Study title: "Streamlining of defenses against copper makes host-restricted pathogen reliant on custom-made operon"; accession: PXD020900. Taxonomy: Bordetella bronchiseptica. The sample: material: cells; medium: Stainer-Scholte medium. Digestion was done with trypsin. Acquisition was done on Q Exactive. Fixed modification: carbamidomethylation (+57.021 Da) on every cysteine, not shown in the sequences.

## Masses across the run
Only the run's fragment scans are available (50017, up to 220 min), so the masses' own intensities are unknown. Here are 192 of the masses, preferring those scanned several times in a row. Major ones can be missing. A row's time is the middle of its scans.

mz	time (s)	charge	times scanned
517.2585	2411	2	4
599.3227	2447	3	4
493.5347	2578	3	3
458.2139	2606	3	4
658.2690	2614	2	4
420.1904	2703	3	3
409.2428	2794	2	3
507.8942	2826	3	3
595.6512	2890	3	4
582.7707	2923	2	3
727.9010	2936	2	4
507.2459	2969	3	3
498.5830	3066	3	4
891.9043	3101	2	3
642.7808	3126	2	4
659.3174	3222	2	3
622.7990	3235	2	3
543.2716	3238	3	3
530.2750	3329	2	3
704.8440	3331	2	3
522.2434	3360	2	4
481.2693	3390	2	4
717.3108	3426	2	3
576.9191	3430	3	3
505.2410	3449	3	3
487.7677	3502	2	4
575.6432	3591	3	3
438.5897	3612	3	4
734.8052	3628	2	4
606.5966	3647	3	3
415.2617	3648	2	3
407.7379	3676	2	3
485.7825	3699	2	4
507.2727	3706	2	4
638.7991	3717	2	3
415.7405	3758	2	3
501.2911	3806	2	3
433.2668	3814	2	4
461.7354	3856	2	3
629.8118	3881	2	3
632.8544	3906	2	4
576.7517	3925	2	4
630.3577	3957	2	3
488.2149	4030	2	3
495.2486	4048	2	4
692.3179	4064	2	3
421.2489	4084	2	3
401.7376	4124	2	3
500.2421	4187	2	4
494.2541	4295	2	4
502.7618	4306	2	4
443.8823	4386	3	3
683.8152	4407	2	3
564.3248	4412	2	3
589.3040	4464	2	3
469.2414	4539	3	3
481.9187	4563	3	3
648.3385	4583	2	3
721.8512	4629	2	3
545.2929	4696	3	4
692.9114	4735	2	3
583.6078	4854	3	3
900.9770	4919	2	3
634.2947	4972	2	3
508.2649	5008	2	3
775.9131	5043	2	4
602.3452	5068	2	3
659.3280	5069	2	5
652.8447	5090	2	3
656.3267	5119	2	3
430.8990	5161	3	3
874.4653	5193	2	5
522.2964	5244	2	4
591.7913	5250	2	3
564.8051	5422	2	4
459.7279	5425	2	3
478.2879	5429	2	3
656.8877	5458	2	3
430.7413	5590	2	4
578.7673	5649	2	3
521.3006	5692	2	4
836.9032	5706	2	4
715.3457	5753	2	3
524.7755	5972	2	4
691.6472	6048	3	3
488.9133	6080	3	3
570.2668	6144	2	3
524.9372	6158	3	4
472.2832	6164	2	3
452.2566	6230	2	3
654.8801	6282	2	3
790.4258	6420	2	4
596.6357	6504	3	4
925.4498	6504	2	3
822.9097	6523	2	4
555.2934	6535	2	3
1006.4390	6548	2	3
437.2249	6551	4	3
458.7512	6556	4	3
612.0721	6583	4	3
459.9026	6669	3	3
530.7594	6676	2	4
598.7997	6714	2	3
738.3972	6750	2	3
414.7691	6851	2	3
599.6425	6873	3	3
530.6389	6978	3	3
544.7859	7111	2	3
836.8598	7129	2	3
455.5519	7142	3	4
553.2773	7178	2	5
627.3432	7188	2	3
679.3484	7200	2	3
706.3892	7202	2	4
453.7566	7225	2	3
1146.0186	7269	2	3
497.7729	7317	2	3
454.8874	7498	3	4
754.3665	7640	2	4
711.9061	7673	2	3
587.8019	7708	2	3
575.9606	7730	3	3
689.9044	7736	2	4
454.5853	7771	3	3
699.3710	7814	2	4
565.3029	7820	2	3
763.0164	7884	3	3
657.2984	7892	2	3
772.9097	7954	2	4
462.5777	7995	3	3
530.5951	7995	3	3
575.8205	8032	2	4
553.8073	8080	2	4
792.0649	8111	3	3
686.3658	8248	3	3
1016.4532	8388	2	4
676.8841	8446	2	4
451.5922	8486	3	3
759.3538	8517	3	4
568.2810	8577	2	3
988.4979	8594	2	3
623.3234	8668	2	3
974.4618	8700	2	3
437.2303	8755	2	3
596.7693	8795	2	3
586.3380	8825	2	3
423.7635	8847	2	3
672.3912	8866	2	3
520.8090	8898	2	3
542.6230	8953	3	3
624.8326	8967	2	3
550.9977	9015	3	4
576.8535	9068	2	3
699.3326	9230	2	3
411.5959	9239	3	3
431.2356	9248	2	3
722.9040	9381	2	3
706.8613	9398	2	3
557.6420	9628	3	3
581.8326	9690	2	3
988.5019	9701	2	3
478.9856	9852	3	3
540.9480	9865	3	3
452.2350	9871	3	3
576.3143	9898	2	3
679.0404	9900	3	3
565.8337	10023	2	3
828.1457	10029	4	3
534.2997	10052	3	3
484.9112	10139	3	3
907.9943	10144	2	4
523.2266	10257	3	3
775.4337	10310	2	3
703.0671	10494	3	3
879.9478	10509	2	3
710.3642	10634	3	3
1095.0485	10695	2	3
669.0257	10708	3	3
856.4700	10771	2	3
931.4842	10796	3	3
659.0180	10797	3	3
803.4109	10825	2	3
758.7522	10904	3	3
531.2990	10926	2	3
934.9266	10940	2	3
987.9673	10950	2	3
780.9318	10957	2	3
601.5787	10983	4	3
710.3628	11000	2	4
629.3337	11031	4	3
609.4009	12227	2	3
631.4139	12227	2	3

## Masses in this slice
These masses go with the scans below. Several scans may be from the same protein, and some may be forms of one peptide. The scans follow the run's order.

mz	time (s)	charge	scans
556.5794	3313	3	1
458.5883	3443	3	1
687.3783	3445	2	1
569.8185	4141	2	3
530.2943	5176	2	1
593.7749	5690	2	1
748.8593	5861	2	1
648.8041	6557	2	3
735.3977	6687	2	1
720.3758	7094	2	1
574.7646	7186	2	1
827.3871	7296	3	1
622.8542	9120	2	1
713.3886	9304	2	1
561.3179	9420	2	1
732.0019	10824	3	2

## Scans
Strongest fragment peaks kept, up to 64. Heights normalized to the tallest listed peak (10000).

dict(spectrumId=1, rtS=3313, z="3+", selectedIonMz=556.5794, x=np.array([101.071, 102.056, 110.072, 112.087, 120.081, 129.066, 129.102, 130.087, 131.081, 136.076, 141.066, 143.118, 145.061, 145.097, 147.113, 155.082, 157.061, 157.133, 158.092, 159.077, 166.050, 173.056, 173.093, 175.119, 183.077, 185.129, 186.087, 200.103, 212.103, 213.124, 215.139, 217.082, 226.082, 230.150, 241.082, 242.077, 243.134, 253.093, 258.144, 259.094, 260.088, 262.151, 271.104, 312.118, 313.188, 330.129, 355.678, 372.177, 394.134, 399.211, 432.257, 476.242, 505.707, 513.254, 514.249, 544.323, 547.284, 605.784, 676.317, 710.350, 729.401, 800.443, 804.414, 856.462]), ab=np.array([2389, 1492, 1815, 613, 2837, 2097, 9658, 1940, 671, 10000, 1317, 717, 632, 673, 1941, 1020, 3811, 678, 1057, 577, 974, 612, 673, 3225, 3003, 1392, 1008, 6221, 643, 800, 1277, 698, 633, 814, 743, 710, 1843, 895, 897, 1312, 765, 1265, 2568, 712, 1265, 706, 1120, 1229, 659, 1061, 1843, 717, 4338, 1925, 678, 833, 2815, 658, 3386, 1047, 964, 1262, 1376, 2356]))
First choice: no confident match

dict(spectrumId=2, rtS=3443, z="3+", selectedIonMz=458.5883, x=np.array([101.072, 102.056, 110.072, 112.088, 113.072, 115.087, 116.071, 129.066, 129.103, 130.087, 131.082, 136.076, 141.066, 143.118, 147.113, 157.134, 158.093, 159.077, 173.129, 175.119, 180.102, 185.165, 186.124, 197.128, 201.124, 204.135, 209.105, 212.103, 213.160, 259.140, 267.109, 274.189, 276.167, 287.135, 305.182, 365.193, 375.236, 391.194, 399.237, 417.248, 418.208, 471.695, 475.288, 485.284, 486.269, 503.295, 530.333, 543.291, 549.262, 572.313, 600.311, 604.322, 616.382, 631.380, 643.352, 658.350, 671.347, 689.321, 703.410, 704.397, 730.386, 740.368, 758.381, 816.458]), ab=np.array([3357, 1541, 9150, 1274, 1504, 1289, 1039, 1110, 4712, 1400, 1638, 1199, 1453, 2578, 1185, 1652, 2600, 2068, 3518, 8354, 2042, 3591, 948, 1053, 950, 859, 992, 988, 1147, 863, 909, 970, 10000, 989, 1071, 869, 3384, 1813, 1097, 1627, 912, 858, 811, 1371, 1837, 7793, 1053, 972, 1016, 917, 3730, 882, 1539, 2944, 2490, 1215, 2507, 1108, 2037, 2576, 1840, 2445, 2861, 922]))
First choice: RLEGSGASIQTVR, probability 0.99
Protein: Response regulator receiver domain protein (L490_1779, A0ABR4RDW0)
Identified fragments:
y1 175.119
y4 503.295
b6 600.311
y3 375.236
imm Q 101.072
b8 758.381
y1-17 158.093
b7 671.347
a7 643.352
b8-18 740.368
y6 703.410
a8 730.386
y4-17 486.269
imm E 102.056
y5 616.382
y4-18 485.284
imm R-17 112.088
b3 399.237
b5 543.291
y2 274.189
a6 572.313

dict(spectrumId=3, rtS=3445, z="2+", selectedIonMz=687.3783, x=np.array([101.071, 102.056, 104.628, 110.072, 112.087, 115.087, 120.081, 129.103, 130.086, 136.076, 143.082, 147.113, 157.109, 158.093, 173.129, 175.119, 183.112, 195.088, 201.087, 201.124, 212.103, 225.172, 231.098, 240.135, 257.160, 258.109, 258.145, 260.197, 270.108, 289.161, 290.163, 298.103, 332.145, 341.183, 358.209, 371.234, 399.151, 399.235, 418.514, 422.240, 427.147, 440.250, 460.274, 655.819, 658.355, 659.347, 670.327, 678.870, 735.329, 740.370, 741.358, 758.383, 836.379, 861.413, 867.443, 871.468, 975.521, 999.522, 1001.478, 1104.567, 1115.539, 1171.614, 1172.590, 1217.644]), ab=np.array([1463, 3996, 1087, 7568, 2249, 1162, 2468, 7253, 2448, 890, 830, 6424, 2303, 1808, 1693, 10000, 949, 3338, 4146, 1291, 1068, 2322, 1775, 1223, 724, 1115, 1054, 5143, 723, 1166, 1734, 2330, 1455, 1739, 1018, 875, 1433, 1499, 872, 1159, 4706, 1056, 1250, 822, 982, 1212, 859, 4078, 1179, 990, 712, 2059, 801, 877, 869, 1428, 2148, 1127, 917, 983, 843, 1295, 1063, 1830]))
Same neutral mass as scan 2, in a different charge state and at about the same time. Recurring here: scan 2's b3, b8 and y1.
First choice: RLEGSGASIQTVR, probability 0.99
Protein: Response regulator receiver domain protein (L490_1779, A0ABR4RDW0)
Identified fragments:
y1 175.119
prec-17^2 678.870
imm E 102.056
y1-18 157.109
imm R-17 112.087
y10 975.521
b8 758.383
y12 1217.644
y1-17 158.093
b3 399.235
imm Q 101.071
b9 871.468
b10 999.522
y3-17 358.209
b8-18 740.370
y11 1104.567
y2-17 257.160
b8-17 741.358

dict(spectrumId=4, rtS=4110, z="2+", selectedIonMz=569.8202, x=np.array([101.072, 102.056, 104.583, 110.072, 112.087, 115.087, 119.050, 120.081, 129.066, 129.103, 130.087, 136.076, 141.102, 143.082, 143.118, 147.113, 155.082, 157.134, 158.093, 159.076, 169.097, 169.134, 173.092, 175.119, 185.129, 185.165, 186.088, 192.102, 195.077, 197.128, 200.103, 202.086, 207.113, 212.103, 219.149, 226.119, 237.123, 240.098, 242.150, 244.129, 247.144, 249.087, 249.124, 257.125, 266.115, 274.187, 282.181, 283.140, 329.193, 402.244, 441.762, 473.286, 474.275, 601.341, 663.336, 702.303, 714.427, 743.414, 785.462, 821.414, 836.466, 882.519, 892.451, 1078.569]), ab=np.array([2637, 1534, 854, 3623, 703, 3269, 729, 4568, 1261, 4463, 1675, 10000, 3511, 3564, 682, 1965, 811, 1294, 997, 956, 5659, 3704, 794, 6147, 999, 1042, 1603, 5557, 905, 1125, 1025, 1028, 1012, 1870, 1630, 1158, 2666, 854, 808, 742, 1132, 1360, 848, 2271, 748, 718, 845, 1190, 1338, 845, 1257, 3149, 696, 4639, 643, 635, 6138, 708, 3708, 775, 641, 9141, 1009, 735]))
First choice: AANPALQAQVR, probability 0.99
Protein: Histidinol-phosphate aminotransferase 2 (hisC2, Q7WDY3)
Identified fragments:
y8 882.519
y1 175.119
y6 714.427
y5 601.341
y7 785.462
b2 143.082
a2 115.087
y4 473.286
imm Q 101.072
b3 257.125
y8^2 441.762
int(ANP) 283.140
y1-17 158.093
b3-17 240.098
int(PAL) 282.181
y3 402.244
y2 274.187
imm R-17 112.087

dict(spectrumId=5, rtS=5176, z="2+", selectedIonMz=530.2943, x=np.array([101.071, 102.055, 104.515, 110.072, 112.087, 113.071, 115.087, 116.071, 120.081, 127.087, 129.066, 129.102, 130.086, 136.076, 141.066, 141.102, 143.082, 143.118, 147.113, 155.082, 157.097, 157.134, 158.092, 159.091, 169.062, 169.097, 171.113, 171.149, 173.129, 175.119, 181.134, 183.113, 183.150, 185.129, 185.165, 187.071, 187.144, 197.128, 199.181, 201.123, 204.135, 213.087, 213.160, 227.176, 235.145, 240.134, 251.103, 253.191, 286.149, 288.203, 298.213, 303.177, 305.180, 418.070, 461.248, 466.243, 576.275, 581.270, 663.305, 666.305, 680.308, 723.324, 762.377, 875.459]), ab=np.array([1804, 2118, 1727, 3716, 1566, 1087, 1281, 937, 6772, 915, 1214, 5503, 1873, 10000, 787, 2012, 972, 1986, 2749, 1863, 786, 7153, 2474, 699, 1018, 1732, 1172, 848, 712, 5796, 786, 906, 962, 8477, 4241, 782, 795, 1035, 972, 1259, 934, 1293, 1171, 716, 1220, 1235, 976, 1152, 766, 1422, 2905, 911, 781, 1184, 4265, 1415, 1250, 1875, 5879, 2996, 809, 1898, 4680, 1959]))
First choice: ALLVSDAAGSR, probability 0.99
Protein: Isochorismatase family protein (L490_3836, A0ABR4RBS4)
Identified fragments:
b2 185.129
a2 157.134
y7 663.305
y1 175.119
y8 762.377
y5 461.248
b3 298.213
y1-17 158.092
y9 875.459
imm R-17 112.087
y6 576.275

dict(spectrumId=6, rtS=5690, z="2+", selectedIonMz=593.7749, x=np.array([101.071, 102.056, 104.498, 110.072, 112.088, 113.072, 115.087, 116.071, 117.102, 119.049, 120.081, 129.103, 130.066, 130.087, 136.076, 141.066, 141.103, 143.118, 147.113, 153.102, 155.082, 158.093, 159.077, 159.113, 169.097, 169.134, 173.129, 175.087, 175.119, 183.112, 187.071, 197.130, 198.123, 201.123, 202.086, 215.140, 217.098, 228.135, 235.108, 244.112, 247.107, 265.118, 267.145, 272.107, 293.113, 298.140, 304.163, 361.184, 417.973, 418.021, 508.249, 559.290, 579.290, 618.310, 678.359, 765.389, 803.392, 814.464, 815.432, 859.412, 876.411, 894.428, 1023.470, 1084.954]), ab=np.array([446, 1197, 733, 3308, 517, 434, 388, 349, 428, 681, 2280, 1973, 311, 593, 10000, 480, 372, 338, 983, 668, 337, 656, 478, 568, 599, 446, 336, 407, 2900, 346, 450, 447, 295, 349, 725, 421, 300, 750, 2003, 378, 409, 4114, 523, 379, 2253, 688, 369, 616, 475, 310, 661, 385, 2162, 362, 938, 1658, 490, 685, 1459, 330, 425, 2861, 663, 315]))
First choice: YEESVAFGER, probability 0.99
Protein: RelA/SpoT family protein (L490_2789, A0ABR4RJJ7)
Identified fragments:
imm Y 136.076
a2 265.118
y1 175.119
y8 894.428
imm F 120.081
b2 293.113
y5 579.290
y7 765.389
imm E 102.056
y6 678.359
y9 1023.470
y4 508.249
y1-17 158.093
y3 361.184
imm R-17 112.088
int(GE-28) 159.077
int(GE) 187.071
y8-18 876.411
y2 304.163

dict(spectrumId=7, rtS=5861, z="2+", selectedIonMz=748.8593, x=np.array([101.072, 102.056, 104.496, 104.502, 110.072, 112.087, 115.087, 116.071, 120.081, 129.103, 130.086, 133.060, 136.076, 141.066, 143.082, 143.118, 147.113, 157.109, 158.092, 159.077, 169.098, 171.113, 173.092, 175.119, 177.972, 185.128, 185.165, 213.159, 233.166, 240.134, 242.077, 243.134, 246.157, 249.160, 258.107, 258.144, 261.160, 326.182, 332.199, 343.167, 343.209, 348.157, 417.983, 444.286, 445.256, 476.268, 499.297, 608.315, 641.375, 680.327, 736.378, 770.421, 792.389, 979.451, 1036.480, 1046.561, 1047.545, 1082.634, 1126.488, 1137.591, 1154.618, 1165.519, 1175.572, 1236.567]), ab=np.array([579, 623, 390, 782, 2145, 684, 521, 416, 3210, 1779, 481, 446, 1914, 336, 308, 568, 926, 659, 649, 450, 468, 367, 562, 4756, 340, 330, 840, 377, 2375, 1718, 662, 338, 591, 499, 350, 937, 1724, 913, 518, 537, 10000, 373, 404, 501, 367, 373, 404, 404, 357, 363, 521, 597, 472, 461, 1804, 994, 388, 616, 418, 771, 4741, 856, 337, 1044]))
First choice: FLAEGGGEQYAQAR, probability 0.99
Protein: GMC oxidoreductase (L490_4968, A0ABR4RFB6)
Identified fragments:
y1 175.119
imm F 120.081
a2 233.166
imm Y 136.076
y10 1036.480
b2 261.160
y12 1236.567
y11 1165.519
imm R-17 112.087
y1-18 157.109
y1-17 158.092
imm E 102.056
y2 246.157
imm Q 101.072
y6 736.378
b3 332.199
y9 979.451
y5 608.315
y4 445.256
int(AEG) 258.107

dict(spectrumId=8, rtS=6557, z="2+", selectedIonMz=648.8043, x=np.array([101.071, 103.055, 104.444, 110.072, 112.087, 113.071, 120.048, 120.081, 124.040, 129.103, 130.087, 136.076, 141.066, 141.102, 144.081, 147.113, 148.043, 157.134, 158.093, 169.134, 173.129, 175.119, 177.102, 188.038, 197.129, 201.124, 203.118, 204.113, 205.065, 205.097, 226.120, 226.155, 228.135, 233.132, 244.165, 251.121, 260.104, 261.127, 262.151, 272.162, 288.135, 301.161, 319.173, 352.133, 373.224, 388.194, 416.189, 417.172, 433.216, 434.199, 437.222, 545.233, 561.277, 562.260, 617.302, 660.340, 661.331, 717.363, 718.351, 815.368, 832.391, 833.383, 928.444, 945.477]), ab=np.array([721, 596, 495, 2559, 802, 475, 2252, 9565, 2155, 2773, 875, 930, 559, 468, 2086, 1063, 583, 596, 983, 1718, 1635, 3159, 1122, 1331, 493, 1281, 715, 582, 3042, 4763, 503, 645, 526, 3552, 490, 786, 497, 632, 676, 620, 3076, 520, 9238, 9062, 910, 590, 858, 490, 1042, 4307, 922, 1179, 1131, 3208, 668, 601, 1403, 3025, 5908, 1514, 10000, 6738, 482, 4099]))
First choice: not identified

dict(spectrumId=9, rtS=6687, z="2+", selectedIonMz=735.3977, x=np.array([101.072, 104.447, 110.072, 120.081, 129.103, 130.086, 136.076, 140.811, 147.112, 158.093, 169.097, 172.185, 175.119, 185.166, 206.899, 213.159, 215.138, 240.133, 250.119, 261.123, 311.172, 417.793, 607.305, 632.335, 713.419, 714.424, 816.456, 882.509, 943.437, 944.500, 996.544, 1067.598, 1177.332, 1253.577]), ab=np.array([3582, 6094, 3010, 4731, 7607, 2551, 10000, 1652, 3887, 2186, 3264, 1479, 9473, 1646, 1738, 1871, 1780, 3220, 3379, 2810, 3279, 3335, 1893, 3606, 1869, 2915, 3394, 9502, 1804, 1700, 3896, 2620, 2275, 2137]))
Relative to scan 4, this peptide measures about 331.15 Da heavier. The peaks in common include scan 4's y1, y6 and y8.
First choice: YPAAANPALQAQVR, probability 0.90
Protein: Histidinol-phosphate aminotransferase 2 (hisC2, Q7WDY3)
Identified fragments:
imm Y 136.076
y8 882.509
y1 175.119
y9 996.544
imm Q 101.072
int(PAAA) 311.172
int(PAA) 240.133
y6 714.424
b2 261.123
y10 1067.598
y1-17 158.093

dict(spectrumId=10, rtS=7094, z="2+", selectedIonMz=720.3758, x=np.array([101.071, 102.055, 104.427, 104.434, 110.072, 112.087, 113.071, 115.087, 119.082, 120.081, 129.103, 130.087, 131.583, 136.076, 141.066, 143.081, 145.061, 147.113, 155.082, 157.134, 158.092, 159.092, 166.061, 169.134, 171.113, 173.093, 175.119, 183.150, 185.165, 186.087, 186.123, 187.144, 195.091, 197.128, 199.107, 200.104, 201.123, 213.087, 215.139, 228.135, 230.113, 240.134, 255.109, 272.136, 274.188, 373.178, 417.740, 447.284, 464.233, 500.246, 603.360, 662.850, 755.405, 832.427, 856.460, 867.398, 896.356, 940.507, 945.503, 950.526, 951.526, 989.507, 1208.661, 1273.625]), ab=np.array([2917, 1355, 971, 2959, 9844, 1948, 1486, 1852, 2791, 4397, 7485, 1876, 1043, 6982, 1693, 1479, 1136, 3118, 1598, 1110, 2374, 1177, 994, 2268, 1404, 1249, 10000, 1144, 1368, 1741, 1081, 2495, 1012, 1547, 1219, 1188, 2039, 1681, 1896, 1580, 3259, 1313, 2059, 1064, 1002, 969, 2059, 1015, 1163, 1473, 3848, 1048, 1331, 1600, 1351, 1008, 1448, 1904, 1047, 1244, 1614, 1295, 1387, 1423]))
First choice: DRLDALAPHFER, probability 0.70
Protein: Glyoxalase-like domain protein (L490_4004, A0ABR4RBP3), if the peptide is right
Identified fragments:
y1 175.119
imm H 110.072
imm F 120.081
y1-17 158.092
b2-17 255.109
imm R-17 112.087
y8 940.507
b4 500.246
imm E 102.055
b7 755.405
b9 989.507
b2 272.136
y11^2 662.850

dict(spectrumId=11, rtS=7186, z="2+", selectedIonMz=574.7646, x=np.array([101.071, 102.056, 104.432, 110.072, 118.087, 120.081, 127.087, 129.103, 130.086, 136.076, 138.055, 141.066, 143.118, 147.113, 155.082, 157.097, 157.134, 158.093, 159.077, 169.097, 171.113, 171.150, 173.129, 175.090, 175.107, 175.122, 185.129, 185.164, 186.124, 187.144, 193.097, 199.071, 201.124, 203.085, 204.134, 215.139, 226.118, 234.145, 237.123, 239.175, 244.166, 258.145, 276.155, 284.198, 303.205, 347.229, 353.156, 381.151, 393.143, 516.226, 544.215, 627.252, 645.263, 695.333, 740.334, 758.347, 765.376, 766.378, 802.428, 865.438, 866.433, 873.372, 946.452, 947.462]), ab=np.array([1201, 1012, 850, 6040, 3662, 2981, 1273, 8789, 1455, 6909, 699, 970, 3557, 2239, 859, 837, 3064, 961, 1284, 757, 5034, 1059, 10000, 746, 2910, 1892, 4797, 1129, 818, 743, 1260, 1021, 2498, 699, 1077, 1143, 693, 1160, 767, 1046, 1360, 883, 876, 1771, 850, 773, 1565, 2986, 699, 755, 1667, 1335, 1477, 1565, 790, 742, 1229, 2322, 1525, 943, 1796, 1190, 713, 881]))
First choice: DGAHYTLDTGV, probability 0.99
Protein: Glyoxalase-like domain protein (L490_4004, A0ABR4RBP3)
Identified fragments:
imm Y 136.076
imm H 110.072
y1 118.087
b4 381.151
y2 175.107
b5 544.215
a4 353.156
b6 645.263
b6-18 627.252
b8 873.372
y3-18 258.145
y3 276.155
y2-18 157.097
b7-18 740.334
b10^2 516.226
b7 758.347

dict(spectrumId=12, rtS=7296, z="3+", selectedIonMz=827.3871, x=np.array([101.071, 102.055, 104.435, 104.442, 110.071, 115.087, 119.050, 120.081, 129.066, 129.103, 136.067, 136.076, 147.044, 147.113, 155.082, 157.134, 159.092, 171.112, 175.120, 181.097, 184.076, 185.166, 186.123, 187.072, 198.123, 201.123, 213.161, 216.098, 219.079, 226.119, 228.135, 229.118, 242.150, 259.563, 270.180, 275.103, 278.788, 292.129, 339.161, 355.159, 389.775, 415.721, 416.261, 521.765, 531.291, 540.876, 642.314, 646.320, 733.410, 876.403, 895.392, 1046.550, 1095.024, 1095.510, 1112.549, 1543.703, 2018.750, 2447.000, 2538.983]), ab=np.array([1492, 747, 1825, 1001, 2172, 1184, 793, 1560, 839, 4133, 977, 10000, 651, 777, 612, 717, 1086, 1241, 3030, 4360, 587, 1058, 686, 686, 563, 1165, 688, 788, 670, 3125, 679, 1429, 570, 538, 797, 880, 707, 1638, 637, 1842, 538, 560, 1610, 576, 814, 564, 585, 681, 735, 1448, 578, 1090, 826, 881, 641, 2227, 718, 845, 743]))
First choice: YQPQEYKPGAQWQSEEDLQR, probability 0.90
Protein: GMC oxidoreductase (L490_4968, A0ABR4RFB6)
Identified fragments:
imm Y 136.076
int(PGA) 226.119
y1 175.120
y13 1543.703
int(PQE) 355.159
b2 292.129
y3 416.261
imm Q 101.071
y7 876.403
imm W 159.092
b2-17 275.103
y18^2 1095.024
y4 531.291
imm E 102.055
int(PQEYK) 646.320
y5-18 642.314

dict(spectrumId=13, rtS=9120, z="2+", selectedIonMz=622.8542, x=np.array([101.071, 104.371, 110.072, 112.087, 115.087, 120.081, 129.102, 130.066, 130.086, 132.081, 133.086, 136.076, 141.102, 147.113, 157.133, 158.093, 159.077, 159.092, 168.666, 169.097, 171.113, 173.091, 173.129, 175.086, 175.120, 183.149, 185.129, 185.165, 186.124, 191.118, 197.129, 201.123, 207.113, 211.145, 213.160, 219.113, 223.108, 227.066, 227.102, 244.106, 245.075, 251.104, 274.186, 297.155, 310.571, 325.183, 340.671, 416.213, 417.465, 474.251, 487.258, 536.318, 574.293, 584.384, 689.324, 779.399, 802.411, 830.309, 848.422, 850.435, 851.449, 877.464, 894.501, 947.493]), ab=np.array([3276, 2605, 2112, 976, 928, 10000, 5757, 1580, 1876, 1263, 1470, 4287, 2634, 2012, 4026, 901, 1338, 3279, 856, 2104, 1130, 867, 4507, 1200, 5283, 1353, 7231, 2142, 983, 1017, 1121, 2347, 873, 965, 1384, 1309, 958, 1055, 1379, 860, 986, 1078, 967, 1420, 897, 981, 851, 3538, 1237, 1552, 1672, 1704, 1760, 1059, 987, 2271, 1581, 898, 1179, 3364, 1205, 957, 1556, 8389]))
First choice: LALPAQDYVVR, probability 0.99
Protein: Ribonuclease P protein component (rnpA, Q7WDJ7)
Identified fragments:
y8 947.493
b2 185.129
y1 175.120
imm Y 136.076
a2 157.133
y7 850.435
imm Q 101.071
y6 779.399
y4 536.318
y8^2 474.251
int(PAQ) 297.155
imm R-17 112.087
y2 274.186
y1-17 158.093

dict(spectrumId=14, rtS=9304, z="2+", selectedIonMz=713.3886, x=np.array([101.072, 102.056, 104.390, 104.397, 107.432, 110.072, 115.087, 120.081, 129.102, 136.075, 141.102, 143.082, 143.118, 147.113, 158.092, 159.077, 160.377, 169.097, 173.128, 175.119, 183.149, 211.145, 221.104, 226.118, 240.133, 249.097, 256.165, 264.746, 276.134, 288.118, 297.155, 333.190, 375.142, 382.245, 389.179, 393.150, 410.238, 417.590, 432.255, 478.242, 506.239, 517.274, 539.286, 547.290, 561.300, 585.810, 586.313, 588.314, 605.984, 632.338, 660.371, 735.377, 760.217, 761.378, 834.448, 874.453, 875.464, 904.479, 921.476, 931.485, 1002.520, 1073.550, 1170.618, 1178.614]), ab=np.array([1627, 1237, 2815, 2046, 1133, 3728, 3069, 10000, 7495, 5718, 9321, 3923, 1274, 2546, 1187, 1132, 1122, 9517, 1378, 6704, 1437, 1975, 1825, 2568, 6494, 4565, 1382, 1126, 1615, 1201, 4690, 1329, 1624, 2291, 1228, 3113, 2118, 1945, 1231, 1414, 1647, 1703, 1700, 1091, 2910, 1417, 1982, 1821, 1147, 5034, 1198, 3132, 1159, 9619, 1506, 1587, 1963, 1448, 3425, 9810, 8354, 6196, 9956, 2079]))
First choice: AALPAAGIEAEVTGR, probability 0.99
Protein: RelA/SpoT family protein (L490_2789, A0ABR4RJJ7)
Identified fragments:
y12 1170.618
y9 931.485
y7 761.378
y10 1002.520
y1 175.119
int(PAA) 240.133
y11 1073.550
y6 632.338
int(PAAG) 297.155
b2 143.082
a2 115.087
y5 561.300
int(PAAGI) 410.238
y12^2 iso1 586.313
int(PAAGIE) 539.286
y12^2 585.810
b3 256.165
y3 333.190
imm E 102.056
y4 432.255
y1-17 158.092

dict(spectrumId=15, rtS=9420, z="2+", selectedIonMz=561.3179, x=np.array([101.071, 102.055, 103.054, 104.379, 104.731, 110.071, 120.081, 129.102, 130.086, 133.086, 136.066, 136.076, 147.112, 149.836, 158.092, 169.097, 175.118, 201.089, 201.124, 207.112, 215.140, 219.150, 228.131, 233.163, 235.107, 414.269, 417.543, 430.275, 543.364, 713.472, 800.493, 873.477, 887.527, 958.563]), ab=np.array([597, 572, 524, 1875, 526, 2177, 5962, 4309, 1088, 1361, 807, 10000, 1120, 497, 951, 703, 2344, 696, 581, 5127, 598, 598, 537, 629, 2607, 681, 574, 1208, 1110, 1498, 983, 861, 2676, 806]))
First choice: YASSGLLAALR, probability 0.99
Protein: RelA/SpoT family protein (L490_2789, A0ABR4RJJ7)
Identified fragments:
imm Y 136.076
a2 207.112
y9 887.527
b2 235.107
y1 175.118
y7 713.472
y4 430.275
y5 543.364
y8 800.493
y1-17 158.092
y10 958.563

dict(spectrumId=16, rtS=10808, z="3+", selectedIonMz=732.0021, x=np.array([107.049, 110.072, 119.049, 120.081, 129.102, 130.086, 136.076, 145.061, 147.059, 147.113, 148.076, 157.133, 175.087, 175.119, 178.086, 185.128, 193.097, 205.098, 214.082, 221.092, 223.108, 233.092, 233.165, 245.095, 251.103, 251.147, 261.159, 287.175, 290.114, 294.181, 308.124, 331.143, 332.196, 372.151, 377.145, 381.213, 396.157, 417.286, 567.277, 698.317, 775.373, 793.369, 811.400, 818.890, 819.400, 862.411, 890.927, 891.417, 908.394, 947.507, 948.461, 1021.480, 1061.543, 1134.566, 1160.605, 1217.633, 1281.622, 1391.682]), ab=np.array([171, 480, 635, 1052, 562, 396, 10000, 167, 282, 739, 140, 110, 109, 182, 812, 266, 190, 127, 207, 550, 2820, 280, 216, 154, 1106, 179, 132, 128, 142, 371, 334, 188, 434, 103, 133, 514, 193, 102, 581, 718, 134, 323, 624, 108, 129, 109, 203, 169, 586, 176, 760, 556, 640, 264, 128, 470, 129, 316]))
First choice: none found

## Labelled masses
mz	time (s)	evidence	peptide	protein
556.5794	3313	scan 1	unlabelled	-
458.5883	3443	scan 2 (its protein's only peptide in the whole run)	RLEGSGASIQTVR	Response regulator receiver domain protein (A0ABR4RDW0) (rests on one peptide)
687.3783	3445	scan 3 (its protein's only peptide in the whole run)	RLEGSGASIQTVR	Response regulator receiver domain protein (A0ABR4RDW0) (rests on one peptide)
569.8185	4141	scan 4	AANPALQAQVR	hisC2
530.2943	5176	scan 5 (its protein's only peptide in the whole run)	ALLVSDAAGSR	Isochorismatase family protein (A0ABR4RBS4) (rests on one peptide)
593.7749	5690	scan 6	YEESVAFGER	RelA/SpoT family protein (A0ABR4RJJ7)
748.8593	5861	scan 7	FLAEGGGEQYAQAR	GMC oxidoreductase (A0ABR4RFB6)
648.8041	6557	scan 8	unlabelled	-
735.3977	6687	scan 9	YPAAANPALQAQVR	hisC2
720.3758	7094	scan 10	DRLDALAPHFER (uncertain)	Glyoxalase-like domain protein (A0ABR4RBP3), if the peptide is right
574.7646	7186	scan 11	DGAHYTLDTGV	Glyoxalase-like domain protein (A0ABR4RBP3)
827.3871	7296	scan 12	YQPQEYKPGAQWQSEEDLQR	GMC oxidoreductase (A0ABR4RFB6)
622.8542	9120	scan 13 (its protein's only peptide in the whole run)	LALPAQDYVVR	rnpA (rests on one peptide)
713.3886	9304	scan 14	AALPAAGIEAEVTGR	RelA/SpoT family protein (A0ABR4RJJ7)
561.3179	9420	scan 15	YASSGLLAALR	RelA/SpoT family protein (A0ABR4RJJ7)
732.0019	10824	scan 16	unlabelled	-

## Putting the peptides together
- Scans 4 and 9: 2 peptides of Histidinol-phosphate aminotransferase 2 (hisC2, Q7WDY3). These scans cover residues 64-77 of its 365 residues.
- Scans 6, 14 and 15: 3 peptides of RelA/SpoT family protein (L490_2789, A0ABR4RJJ7). These scans cover residues 8-18, 269-283 and 526-535 of its 759 residues.
- Scans 7 and 12: 2 peptides of GMC oxidoreductase (L490_4968, A0ABR4RFB6). These scans cover residues 241-254 and 447-466 of its 542 residues.